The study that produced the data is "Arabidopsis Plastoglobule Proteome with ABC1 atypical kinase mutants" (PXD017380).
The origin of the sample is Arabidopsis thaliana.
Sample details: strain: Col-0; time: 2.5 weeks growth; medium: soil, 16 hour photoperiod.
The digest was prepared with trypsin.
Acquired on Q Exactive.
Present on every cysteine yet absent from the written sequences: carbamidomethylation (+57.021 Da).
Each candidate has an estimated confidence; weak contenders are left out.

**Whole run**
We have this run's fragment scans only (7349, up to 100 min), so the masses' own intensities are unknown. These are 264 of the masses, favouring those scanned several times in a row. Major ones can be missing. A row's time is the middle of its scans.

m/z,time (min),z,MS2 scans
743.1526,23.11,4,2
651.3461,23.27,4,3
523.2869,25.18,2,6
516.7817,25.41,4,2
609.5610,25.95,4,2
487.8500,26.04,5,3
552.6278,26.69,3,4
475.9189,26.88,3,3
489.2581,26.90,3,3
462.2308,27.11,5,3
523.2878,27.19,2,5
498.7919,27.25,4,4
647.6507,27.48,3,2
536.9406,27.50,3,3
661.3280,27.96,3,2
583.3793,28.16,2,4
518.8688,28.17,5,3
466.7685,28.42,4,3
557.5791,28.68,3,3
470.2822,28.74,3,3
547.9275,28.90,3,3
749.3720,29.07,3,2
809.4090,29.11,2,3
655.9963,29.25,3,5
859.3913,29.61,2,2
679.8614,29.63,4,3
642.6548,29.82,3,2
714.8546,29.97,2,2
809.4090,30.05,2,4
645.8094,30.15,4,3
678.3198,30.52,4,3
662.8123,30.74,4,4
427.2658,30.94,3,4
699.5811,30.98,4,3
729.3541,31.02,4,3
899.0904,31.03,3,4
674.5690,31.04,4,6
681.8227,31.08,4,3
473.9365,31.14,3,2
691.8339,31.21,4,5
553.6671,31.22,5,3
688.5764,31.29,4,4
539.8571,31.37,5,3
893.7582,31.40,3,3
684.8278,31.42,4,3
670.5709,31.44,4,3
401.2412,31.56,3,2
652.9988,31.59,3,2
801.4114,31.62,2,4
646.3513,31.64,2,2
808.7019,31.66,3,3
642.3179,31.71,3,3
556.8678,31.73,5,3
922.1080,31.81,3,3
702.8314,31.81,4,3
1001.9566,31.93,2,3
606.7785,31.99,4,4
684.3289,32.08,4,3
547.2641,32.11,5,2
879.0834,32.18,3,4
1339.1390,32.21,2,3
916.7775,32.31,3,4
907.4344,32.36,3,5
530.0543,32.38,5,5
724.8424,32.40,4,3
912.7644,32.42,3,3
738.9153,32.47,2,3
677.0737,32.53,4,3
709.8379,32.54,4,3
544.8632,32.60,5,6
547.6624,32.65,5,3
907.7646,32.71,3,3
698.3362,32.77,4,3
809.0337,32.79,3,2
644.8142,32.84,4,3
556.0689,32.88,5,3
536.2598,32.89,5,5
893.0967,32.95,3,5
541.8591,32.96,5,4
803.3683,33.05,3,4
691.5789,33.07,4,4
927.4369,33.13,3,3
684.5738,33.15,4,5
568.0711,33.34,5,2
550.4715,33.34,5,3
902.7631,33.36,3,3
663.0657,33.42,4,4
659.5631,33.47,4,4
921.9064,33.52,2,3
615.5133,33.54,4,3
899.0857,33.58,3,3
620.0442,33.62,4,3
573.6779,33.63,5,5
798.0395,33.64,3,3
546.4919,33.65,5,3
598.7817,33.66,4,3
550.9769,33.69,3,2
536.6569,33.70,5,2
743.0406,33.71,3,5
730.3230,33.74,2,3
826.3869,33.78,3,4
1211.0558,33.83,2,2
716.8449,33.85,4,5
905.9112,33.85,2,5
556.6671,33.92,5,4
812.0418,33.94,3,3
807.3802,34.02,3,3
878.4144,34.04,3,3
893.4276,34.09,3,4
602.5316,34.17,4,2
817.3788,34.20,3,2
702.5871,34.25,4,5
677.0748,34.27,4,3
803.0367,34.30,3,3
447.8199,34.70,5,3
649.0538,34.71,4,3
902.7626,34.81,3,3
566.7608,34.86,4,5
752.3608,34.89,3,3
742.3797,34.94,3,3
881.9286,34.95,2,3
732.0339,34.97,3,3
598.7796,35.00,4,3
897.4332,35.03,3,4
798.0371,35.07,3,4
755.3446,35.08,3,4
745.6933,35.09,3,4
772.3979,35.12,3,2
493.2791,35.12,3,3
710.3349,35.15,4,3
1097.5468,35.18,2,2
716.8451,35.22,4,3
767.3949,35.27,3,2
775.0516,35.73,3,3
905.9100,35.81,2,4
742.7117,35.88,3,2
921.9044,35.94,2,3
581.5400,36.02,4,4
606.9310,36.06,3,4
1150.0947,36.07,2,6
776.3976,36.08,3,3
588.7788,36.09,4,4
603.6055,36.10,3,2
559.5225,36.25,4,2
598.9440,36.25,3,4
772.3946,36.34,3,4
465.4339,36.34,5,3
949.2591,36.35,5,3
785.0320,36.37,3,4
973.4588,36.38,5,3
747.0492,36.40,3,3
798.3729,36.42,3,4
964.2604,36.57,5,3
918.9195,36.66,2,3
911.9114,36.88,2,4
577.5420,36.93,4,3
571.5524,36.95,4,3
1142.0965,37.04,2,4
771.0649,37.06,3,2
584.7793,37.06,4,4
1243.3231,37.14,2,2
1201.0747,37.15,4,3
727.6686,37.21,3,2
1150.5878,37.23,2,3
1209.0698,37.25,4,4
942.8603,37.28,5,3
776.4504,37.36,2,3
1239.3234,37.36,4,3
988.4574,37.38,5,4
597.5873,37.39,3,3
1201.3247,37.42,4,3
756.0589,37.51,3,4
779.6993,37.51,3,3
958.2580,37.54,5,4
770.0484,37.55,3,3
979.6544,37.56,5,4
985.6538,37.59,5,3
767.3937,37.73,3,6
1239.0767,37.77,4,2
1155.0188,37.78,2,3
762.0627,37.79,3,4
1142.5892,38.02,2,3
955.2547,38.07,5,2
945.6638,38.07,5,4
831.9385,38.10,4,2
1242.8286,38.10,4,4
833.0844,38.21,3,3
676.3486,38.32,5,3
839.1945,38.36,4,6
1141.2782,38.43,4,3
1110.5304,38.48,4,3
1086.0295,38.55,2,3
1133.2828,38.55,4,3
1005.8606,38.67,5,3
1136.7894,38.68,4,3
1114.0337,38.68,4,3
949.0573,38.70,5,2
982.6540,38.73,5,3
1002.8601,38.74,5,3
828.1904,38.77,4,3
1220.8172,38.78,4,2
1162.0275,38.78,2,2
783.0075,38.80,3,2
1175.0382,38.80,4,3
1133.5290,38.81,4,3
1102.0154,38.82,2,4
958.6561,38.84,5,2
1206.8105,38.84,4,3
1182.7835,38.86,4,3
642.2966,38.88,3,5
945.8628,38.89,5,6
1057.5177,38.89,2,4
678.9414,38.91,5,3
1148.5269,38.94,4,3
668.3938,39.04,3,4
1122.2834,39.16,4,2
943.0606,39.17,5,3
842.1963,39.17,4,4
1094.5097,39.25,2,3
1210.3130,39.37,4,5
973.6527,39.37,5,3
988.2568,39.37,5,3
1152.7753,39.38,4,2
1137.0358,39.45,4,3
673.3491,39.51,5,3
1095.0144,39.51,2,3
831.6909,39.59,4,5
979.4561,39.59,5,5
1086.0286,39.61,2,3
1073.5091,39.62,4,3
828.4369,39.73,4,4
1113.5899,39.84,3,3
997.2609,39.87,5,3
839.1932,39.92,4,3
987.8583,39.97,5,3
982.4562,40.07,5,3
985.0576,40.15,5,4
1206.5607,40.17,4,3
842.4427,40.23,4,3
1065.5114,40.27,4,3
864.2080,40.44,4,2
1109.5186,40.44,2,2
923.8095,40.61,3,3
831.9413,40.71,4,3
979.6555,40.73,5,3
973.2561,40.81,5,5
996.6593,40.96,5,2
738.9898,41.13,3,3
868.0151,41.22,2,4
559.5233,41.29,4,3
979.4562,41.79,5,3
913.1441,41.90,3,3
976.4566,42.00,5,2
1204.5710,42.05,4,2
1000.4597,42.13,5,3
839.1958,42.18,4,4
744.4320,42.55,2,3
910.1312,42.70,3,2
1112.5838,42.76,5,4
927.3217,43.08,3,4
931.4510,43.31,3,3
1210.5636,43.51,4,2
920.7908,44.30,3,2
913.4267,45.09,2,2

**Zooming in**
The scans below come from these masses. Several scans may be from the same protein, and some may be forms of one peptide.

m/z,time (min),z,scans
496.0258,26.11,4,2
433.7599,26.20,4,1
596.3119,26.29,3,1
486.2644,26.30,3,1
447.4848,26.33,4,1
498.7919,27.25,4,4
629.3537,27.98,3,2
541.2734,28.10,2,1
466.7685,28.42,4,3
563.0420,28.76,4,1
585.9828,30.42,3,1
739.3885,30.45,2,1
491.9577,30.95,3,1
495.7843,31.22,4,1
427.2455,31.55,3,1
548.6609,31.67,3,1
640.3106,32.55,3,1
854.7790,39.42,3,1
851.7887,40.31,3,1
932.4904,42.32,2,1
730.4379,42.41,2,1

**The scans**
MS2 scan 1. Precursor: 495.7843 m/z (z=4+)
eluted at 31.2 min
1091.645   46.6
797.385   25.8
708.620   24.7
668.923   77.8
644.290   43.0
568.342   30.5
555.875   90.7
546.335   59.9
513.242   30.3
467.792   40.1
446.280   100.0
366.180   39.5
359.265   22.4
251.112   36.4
First choice: MFHLDPESKRPALVLVK, probability 60%
Fragment ions:
1091.645   46.6 <?>
797.385   25.8 <?>
708.620   24.7 <?>
668.923   77.8 <y12++>
644.290   43.0 <b5>
568.342   30.5 <?>
555.875   90.7 <y10++>
546.335   59.9 <?>
513.242   30.3 <?>
467.792   40.1 <?>
446.280   100.0 <y12+++>
366.180   39.5 <int HLD>
359.265   22.4 <y3>
251.112   36.4 <?>

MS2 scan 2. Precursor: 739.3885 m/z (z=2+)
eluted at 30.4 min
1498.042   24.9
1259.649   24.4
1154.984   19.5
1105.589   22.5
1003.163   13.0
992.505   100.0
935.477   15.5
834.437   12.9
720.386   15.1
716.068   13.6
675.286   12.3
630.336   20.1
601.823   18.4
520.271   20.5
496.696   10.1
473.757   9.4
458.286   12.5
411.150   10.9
First choice: FAGPLGTNSISTNAK, probability 99%
Fragment ions:
1498.042   24.9 <?>
1259.649   24.4 <y13>
1154.984   19.5 <?>
1105.589   22.5 <y11>
1003.163   13.0 <?>
992.505   100.0 <y10>
935.477   15.5 <y9>
834.437   12.9 <y8>
720.386   15.1 <y7>
716.068   13.6 <?>
675.286   12.3 <?>
630.336   20.1 <y13++>
601.823   18.4 <y12++>
520.271   20.5 <y5>
496.696   10.1 <?>
473.757   9.4 <?>
458.286   12.5 <?>
411.150   10.9 <?>

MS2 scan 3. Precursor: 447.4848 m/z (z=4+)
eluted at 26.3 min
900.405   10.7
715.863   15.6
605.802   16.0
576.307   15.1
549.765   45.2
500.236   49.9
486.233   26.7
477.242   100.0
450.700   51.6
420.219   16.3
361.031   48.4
First choice: MDKSSVHDVVLVGGSTR, probability 90%
Fragment ions:
900.405   10.7 <b8>
715.863   15.6 <?>
605.802   16.0 <?>
576.307   15.1 <y6>
549.765   45.2 <b10++>
500.236   49.9 <b9++>
486.233   26.7 <?>
477.242   100.0 <y5>
450.700   51.6 <b8++>
420.219   16.3 <y4>
361.031   48.4 <?>

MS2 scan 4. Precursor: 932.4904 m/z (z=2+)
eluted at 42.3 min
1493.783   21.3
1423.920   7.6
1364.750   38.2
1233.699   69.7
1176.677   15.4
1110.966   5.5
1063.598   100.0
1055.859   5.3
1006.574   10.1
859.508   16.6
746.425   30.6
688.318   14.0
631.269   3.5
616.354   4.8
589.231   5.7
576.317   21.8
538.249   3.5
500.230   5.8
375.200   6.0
First choice: AVAEEMGIGFLGIGFQPK, probability 99%
Fragment ions:
1493.783   21.3 <y14>
1423.920   7.6 <?>
1364.750   38.2 <y13>
1233.699   69.7 <y12>
1176.677   15.4 <y11>
1110.966   5.5 <?>
1063.598   100.0 <y10>
1055.859   5.3 <?>
1006.574   10.1 <y9>
859.508   16.6 <y8>
746.425   30.6 <y7>
688.318   14.0 <?>
631.269   3.5 <b6>
616.354   4.8 <?>
589.231   5.7 <?>
576.317   21.8 <y5>
538.249   3.5 <?>
500.230   5.8 <b5>
375.200   6.0 <?>

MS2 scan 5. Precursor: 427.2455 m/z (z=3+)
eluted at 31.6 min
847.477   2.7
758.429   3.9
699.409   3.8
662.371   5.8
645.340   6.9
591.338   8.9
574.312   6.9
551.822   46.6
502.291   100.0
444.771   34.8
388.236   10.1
First choice: LYDLKGSTRAR, probability 90%
Fragment ions:
847.477   2.7 <?>
758.429   3.9 <y7-NH3>
699.409   3.8 <?>
662.371   5.8 <?>
645.340   6.9 <?>
591.338   8.9 <?>
574.312   6.9 <?>
551.822   46.6 <?>
502.291   100.0 <y9++>
444.771   34.8 <y8++>
388.236   10.1 <y7++>

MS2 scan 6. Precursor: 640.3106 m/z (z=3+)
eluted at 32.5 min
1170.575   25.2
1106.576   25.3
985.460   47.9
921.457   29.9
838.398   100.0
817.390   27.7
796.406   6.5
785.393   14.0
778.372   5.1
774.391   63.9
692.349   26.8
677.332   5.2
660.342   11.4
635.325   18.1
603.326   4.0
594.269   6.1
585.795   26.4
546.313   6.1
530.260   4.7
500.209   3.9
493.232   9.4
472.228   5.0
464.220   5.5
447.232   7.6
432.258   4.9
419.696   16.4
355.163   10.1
First choice: EGVSYNVGKFPFM(ox)ANSR, probability 99%
Fragment ions:
1170.575   25.2 <y10>
1106.576   25.3 <y10-CH4SO>
985.460   47.9 <y8>
921.457   29.9 <y8-CH4SO>
838.398   100.0 <y7>
817.390   27.7 <y14++>
796.406   6.5 <?>
785.393   14.0 <y14-CH4SO++>
778.372   5.1 <?>
774.391   63.9 <y7-CH4SO>
692.349   26.8 <y12++>
677.332   5.2 <?>
660.342   11.4 <?>
635.325   18.1 <y11++>
603.326   4.0 <y11-CH4SO++>
594.269   6.1 <y5>
585.795   26.4 <y10++>
546.313   6.1 <?>
530.260   4.7 <?>
500.209   3.9 <?>
493.232   9.4 <y8++>
472.228   5.0 <?>
464.220   5.5 <?>
447.232   7.6 <y4>
432.258   4.9 <int VGKF>
419.696   16.4 <y7++>
355.163   10.1 <b4-H2O>

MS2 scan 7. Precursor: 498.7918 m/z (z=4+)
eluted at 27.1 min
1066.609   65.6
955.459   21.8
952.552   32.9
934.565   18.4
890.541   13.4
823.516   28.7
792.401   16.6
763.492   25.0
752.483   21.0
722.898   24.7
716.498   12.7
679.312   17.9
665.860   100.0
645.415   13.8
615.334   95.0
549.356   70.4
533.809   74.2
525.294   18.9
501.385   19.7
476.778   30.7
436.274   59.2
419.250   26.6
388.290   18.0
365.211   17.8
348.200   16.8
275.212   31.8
First choice: KVHAILTYNEANHLIKK, probability 99%
Fragment ions:
1066.609   65.6 <y9>
955.459   21.8 <?>
952.552   32.9 <y8>
934.565   18.4 <y8-H2O>
890.541   13.4 <?>
823.516   28.7 <y7>
792.401   16.6 <?>
763.492   25.0 <b7>
752.483   21.0 <y6>
722.898   24.7 <?>
716.498   12.7 <?>
679.312   17.9 <?>
665.860   100.0 <y11++>
645.415   13.8 <b6-NH3>
615.334   95.0 <y10++>
549.356   70.4 <b5>
533.809   74.2 <y9++>
525.294   18.9 <y9-NH3++>
501.385   19.7 <y4>
476.778   30.7 <y8++>
436.274   59.2 <b4>
419.250   26.6 <b4-NH3>
388.290   18.0 <y3>
365.211   17.8 <?>
348.200   16.8 <b3-NH3>
275.212   31.8 <y2>

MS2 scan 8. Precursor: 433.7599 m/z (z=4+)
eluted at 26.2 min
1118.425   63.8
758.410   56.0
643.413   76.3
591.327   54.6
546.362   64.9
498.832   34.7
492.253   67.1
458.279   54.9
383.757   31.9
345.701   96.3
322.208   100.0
First choice: GAPVSAHVVIGTPGTLKK, probability 60%
Fragment ions:
1118.425   63.8 <?>
758.410   56.0 <?>
643.413   76.3 <y6>
591.327   54.6 <int PVSAHV>
546.362   64.9 <y5>
498.832   34.7 <?>
492.253   67.1 <int PVSAH>
458.279   54.9 <?>
383.757   31.9 <?>
345.701   96.3 <?>
322.208   100.0 <y6++>

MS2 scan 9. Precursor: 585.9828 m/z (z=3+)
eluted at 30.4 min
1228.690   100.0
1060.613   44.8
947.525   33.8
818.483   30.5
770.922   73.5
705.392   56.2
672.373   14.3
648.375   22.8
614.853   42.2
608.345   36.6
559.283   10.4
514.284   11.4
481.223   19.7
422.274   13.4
First choice: TNPTNPAIELGPEFKK, probability 99%
Fragment ions:
1228.690   100.0 <y11>
1060.613   44.8 <y9>
947.525   33.8 <y8>
818.483   30.5 <y7>
770.922   73.5 <y14++>
705.392   56.2 <y6>
672.373   14.3 <?>
648.375   22.8 <y5>
614.853   42.2 <y11++>
608.345   36.6 <?>
559.283   10.4 <?>
514.284   11.4 <y14+++>
481.223   19.7 <?>
422.274   13.4 <y3>

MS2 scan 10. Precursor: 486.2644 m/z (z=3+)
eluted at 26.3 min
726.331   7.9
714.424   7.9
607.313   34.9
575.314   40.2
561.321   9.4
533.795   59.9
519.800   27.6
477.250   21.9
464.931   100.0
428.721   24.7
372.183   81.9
First choice: WRREDIPIM(ox)PK, probability 99%
Fragment ions:
726.331   7.9 <b5-NH3>
714.424   7.9 <y6>
607.313   34.9 <b9++>
575.314   40.2 <?>
561.321   9.4 <?>
533.795   59.9 <b8++>
519.800   27.6 <?>
477.250   21.9 <b7++>
464.931   100.0 <precursor-CH4SO+++>
428.721   24.7 <b6++>
372.183   81.9 <b5++>

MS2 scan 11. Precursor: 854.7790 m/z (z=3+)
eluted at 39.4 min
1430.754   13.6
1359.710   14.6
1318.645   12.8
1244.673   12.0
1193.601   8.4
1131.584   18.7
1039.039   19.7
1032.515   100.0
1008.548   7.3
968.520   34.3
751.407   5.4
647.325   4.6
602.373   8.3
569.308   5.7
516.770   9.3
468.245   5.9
First choice: LGSEVTVVEFAADIVPAM(ox)DGEIRK, probability 90%
Fragment ions:
1430.754   13.6 <y13>
1359.710   14.6 <y12>
1318.645   12.8 <b13>
1244.673   12.0 <y11>
1193.601   8.4 <?>
1131.584   18.7 <y10>
1039.039   19.7 <y19++>
1032.515   100.0 <y9>
1008.548   7.3 <?>
968.520   34.3 <y9-CH4SO>
751.407   5.4 <?>
647.325   4.6 <?>
602.373   8.3 <y5>
569.308   5.7 <?>
516.770   9.3 <y9++>
468.245   5.9 <b5-H2O>

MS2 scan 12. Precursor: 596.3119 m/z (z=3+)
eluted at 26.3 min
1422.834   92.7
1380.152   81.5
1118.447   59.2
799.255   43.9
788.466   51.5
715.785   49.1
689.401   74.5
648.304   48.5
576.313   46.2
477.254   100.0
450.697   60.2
First choice: MDKSSVHDVVLVGGSTR, probability 90%
Fragment ions:
1422.834   92.7 <?>
1380.152   81.5 <?>
1118.447   59.2 <?>
799.255   43.9 <?>
788.466   51.5 <y8>
715.785   49.1 <?>
689.401   74.5 <y7>
648.304   48.5 <b6>
576.313   46.2 <y6>
477.254   100.0 <?>
450.697   60.2 <b8++>

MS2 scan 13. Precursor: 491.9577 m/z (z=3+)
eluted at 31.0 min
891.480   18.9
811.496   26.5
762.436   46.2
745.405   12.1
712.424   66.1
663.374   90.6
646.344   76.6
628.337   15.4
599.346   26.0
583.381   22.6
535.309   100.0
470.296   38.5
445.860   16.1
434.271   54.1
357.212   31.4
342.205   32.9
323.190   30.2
First choice: LKDILEVQTSSLK, probability 99%
Fragment ions:
891.480   18.9 <y8>
811.496   26.5 <b7>
762.436   46.2 <y7>
745.405   12.1 <y7-NH3>
712.424   66.1 <b6>
663.374   90.6 <y6>
646.344   76.6 <y6-NH3>
628.337   15.4 <?>
599.346   26.0 <?>
583.381   22.6 <b5>
535.309   100.0 <y5>
470.296   38.5 <b4>
445.860   16.1 <?>
434.271   54.1 <?>
357.212   31.4 <b3>
342.205   32.9 <int DIL>
323.190   30.2 <?>

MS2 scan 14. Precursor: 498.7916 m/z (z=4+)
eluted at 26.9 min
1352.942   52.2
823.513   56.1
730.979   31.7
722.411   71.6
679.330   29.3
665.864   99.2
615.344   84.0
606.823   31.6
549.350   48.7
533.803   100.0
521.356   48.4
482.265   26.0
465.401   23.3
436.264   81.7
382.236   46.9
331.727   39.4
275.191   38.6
The same precursor as scan 7 and at about the same time. Recurring here: scan 7's b4, b5, y7, y9++, y10++ and y11++.
First choice: KVHAILTYNEANHLIKK, probability 90%
Fragment ions:
1352.942   52.2 <?>
823.513   56.1 <y7>
730.979   31.7 <?>
722.411   71.6 <y12++>
679.330   29.3 <?>
665.864   99.2 <y11++>
615.344   84.0 <y10++>
606.823   31.6 <y10-NH3++>
549.350   48.7 <b5>
533.803   100.0 <y9++>
521.356   48.4 <a5>
482.265   26.0 <?>
465.401   23.3 <?>
436.264   81.7 <b4>
382.236   46.9 <?>
331.727   39.4 <b6++>
275.191   38.6 <?>

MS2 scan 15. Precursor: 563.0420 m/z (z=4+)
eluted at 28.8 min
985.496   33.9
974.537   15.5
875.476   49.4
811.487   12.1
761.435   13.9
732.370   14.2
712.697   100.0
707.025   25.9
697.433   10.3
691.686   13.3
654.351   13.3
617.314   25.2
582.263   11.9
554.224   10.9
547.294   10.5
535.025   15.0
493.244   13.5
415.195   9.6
First choice: IGTEHEKFGFEVNTLRPM(ox)K, probability 90%
Fragment ions:
985.496   33.9 <?>
974.537   15.5 <y8>
875.476   49.4 <y7>
811.487   12.1 <?>
761.435   13.9 <y6>
732.370   14.2 <?>
712.697   100.0 <y18+++>
707.025   25.9 <?>
697.433   10.3 <y6-CH4SO>
691.686   13.3 <?>
654.351   13.3 <y11++>
617.314   25.2 <y10-NH3++>
582.263   11.9 <?>
554.224   10.9 <?>
547.294   10.5 <y4>
535.025   15.0 <?>
493.244   13.5 <?>
415.195   9.6 <?>

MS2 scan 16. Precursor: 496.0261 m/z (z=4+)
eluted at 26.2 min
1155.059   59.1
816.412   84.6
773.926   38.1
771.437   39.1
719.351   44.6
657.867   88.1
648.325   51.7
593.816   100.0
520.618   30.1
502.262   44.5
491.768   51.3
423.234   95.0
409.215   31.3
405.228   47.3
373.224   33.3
First choice: HATIPFKLEKPASTESPK, probability 90%
Fragment ions:
1155.059   59.1 <?>
816.412   84.6 <y8>
773.926   38.1 <?>
771.437   39.1 <?>
719.351   44.6 <y7>
657.867   88.1 <y12++>
648.325   51.7 <y6>
593.816   100.0 <y11++>
520.618   30.1 <?>
502.262   44.5 <?>
491.768   51.3 <precursor-NH3++++>
423.234   95.0 <b4>
409.215   31.3 <?>
405.228   47.3 <b4-H2O>
373.224   33.3 <int PFK>

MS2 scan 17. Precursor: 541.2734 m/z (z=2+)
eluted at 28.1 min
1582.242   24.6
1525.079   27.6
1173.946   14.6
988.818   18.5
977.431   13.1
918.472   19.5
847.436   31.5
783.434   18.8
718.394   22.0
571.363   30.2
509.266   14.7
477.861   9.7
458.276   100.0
First choice: YAEM(ox)IPSVR, probability 99%
Fragment ions:
1582.242   24.6 <?>
1525.079   27.6 <?>
1173.946   14.6 <?>
988.818   18.5 <?>
977.431   13.1 <?>
918.472   19.5 <y8>
847.436   31.5 <y7>
783.434   18.8 <y7-CH4SO>
718.394   22.0 <y6>
571.363   30.2 <y5>
509.266   14.7 <?>
477.861   9.7 <?>
458.276   100.0 <y4>

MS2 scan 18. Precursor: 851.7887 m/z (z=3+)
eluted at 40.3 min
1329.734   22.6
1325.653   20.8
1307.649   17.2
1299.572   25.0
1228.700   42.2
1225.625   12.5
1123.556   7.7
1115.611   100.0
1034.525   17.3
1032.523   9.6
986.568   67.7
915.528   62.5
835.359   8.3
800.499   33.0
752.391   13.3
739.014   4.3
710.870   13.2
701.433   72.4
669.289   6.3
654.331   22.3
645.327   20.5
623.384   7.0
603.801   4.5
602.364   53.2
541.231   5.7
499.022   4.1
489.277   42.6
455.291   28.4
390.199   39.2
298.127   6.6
First choice: LIVEPAEGGEQTTLEADVVLVSAGR, probability 99%
Fragment ions:
1329.734   22.6 <y13>
1325.653   20.8 <b13>
1307.649   17.2 <b13-H2O>
1299.572   25.0 <?>
1228.700   42.2 <y12>
1225.625   12.5 <?>
1123.556   7.7 <b11>
1115.611   100.0 <y11>
1034.525   17.3 <?>
1032.523   9.6 <?>
986.568   67.7 <y10>
915.528   62.5 <y9>
835.359   8.3 <?>
800.499   33.0 <y8>
752.391   13.3 <?>
739.014   4.3 <?>
710.870   13.2 <?>
701.433   72.4 <y7>
669.289   6.3 <?>
654.331   22.3 <?>
645.327   20.5 <?>
623.384   7.0 <b6>
603.801   4.5 <?>
602.364   53.2 <y6>
541.231   5.7 <?>
499.022   4.1 <?>
489.277   42.6 <y5>
455.291   28.4 <b4>
390.199   39.2 <?>
298.127   6.6 <?>

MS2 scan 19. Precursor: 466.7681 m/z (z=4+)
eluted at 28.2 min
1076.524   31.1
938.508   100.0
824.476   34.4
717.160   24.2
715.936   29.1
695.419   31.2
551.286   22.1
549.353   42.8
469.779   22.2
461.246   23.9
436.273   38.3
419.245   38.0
Compared with scan 14, the neutral mass is about 128.09 Da lighter. Recurring here: that scan's b4 and b5. Moved by the same mass, divided by the ion's charge: scan 14's y7 to 695.419 (y6 here), y10++ to 551.286 (y9++ here).
First choice: KVHAILTYNEANHLIK, probability 90%
Fragment ions:
1076.524   31.1 <?>
938.508   100.0 <y8>
824.476   34.4 <y7>
717.160   24.2 <?>
715.936   29.1 <?>
695.419   31.2 <y6>
551.286   22.1 <y9++>
549.353   42.8 <b5>
469.779   22.2 <?>
461.246   23.9 <y8-NH3++>
436.273   38.3 <b4>
419.245   38.0 <b4-NH3>

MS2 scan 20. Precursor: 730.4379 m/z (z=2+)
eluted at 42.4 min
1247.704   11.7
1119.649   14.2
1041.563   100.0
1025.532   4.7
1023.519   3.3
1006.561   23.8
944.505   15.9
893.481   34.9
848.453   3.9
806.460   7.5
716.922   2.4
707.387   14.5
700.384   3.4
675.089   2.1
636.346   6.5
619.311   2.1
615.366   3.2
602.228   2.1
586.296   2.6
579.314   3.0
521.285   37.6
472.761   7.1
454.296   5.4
First choice: VIQLLSVAGGFLSR, probability 99%
Fragment ions:
1247.704   11.7 <y12>
1119.649   14.2 <y11>
1041.563   100.0 <?>
1025.532   4.7 <?>
1023.519   3.3 <?>
1006.561   23.8 <y10>
944.505   15.9 <?>
893.481   34.9 <y9>
848.453   3.9 <?>
806.460   7.5 <y8>
716.922   2.4 <?>
707.387   14.5 <y7>
700.384   3.4 <?>
675.089   2.1 <?>
636.346   6.5 <y6>
619.311   2.1 <y6-NH3>
615.366   3.2 <?>
602.228   2.1 <?>
586.296   2.6 <?>
579.314   3.0 <y5>
521.285   37.6 <?>
472.761   7.1 <?>
454.296   5.4 <b4>

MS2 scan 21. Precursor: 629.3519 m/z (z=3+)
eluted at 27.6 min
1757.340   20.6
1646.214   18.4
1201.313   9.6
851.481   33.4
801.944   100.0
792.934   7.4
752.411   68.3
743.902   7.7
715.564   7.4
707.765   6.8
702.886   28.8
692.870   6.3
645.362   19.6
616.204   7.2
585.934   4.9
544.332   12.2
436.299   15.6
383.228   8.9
First choice: SPVVVDSDTDLKVTVRR, probability 90%
Fragment ions:
1757.340   20.6 <?>
1646.214   18.4 <?>
1201.313   9.6 <?>
851.481   33.4 <y15++>
801.944   100.0 <y14++>
792.934   7.4 <y14-H2O++>
752.411   68.3 <y13++>
743.902   7.7 <y13-NH3++>
715.564   7.4 <?>
707.765   6.8 <?>
702.886   28.8 <y12++>
692.870   6.3 <?>
645.362   19.6 <y11++>
616.204   7.2 <?>
585.934   4.9 <?>
544.332   12.2 <y9++>
436.299   15.6 <y7++>
383.228   8.9 <b4>

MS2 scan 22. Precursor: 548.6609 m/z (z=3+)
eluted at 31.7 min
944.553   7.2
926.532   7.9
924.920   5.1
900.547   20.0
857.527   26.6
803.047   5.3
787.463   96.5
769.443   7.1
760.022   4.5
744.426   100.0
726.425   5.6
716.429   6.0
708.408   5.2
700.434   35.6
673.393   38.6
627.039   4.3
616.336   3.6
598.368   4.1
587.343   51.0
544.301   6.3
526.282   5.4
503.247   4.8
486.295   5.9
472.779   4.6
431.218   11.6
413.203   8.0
First choice: KIVSSTGALSLTEIPK, probability 90%
Fragment ions:
944.553   7.2 <b10>
926.532   7.9 <b10-H2O>
924.920   5.1 <?>
900.547   20.0 <y8>
857.527   26.6 <b9>
803.047   5.3 <?>
787.463   96.5 <y7>
769.443   7.1 <y7-H2O>
760.022   4.5 <?>
744.426   100.0 <b8>
726.425   5.6 <b8-H2O>
716.429   6.0 <?>
708.408   5.2 <?>
700.434   35.6 <y6>
673.393   38.6 <b7>
627.039   4.3 <?>
616.336   3.6 <?>
598.368   4.1 <b6-H2O>
587.343   51.0 <y5>
544.301   6.3 <?>
526.282   5.4 <?>
503.247   4.8 <?>
486.295   5.9 <y4>
472.779   4.6 <b10++>
431.218   11.6 <int SLTE>
413.203   8.0 <?>

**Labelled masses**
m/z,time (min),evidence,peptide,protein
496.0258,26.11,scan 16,HATIPFKLEKPASTESPK,PDIL1-4
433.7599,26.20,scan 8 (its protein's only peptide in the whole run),GAPVSAHVVIGTPGTLKK (uncertain),"RH38, if the peptide is right (rests on one peptide)"
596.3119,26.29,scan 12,MDKSSVHDVVLVGGSTR,HSP70-4
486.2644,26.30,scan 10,WRREDIPIM(ox)PK,GSH1
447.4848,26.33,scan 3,MDKSSVHDVVLVGGSTR,HSP70-4
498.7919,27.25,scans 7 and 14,KVHAILTYNEANHLIKK,CRT2
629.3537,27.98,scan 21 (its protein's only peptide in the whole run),SPVVVDSDTDLKVTVRR,ALDH3H1 (rests on one peptide)
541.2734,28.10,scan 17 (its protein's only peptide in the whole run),YAEM(ox)IPSVR,ARP4 (rests on one peptide)
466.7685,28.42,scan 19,KVHAILTYNEANHLIK,CRT2
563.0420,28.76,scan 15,IGTEHEKFGFEVNTLRPM(ox)K,GSH1
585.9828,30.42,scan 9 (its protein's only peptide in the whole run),TNPTNPAIELGPEFKK,UGP1 (rests on one peptide)
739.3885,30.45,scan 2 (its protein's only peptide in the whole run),FAGPLGTNSISTNAK,PAP2 (rests on one peptide)
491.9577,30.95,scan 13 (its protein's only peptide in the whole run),LKDILEVQTSSLK,HXK2 (rests on one peptide)
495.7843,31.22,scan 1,MFHLDPESKRPALVLVK (uncertain),"PDIL1-4, if the peptide is right"
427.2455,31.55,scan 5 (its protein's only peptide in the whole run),LYDLKGSTRAR,FAB1A (rests on one peptide)
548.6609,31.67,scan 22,KIVSSTGALSLTEIPK,LPD2
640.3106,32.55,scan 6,EGVSYNVGKFPFM(ox)ANSR,LPD2
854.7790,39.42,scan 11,LGSEVTVVEFAADIVPAM(ox)DGEIRK,LPD2
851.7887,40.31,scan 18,LIVEPAEGGEQTTLEADVVLVSAGR,LPD2
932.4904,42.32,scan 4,AVAEEMGIGFLGIGFQPK,GSH1
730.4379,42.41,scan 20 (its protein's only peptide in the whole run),VIQLLSVAGGFLSR,Protein kinase domain-containing protein (A0A384KHA5) (rests on one peptide)

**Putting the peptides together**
- Scans 4, 10 and 15: 3 peptides of Glutamate--cysteine ligase, chloroplastic (GSH1, P46309). These scans cover residues 110-128 and 198-226 of its 522 residues.
- Scans 6, 11, 18 and 22: 4 peptides of Dihydrolipoyl dehydrogenase 2, mitochondrial (LPD2, Q9M5K2). These scans cover residues 200-215, 236-259, 290-314 and 411-427 of its 507 residues.
- Scans 7, 14 and 19: 2 peptides of Calreticulin-2 (CRT2, Q38858). These scans cover residues 146-162 of its 424 residues.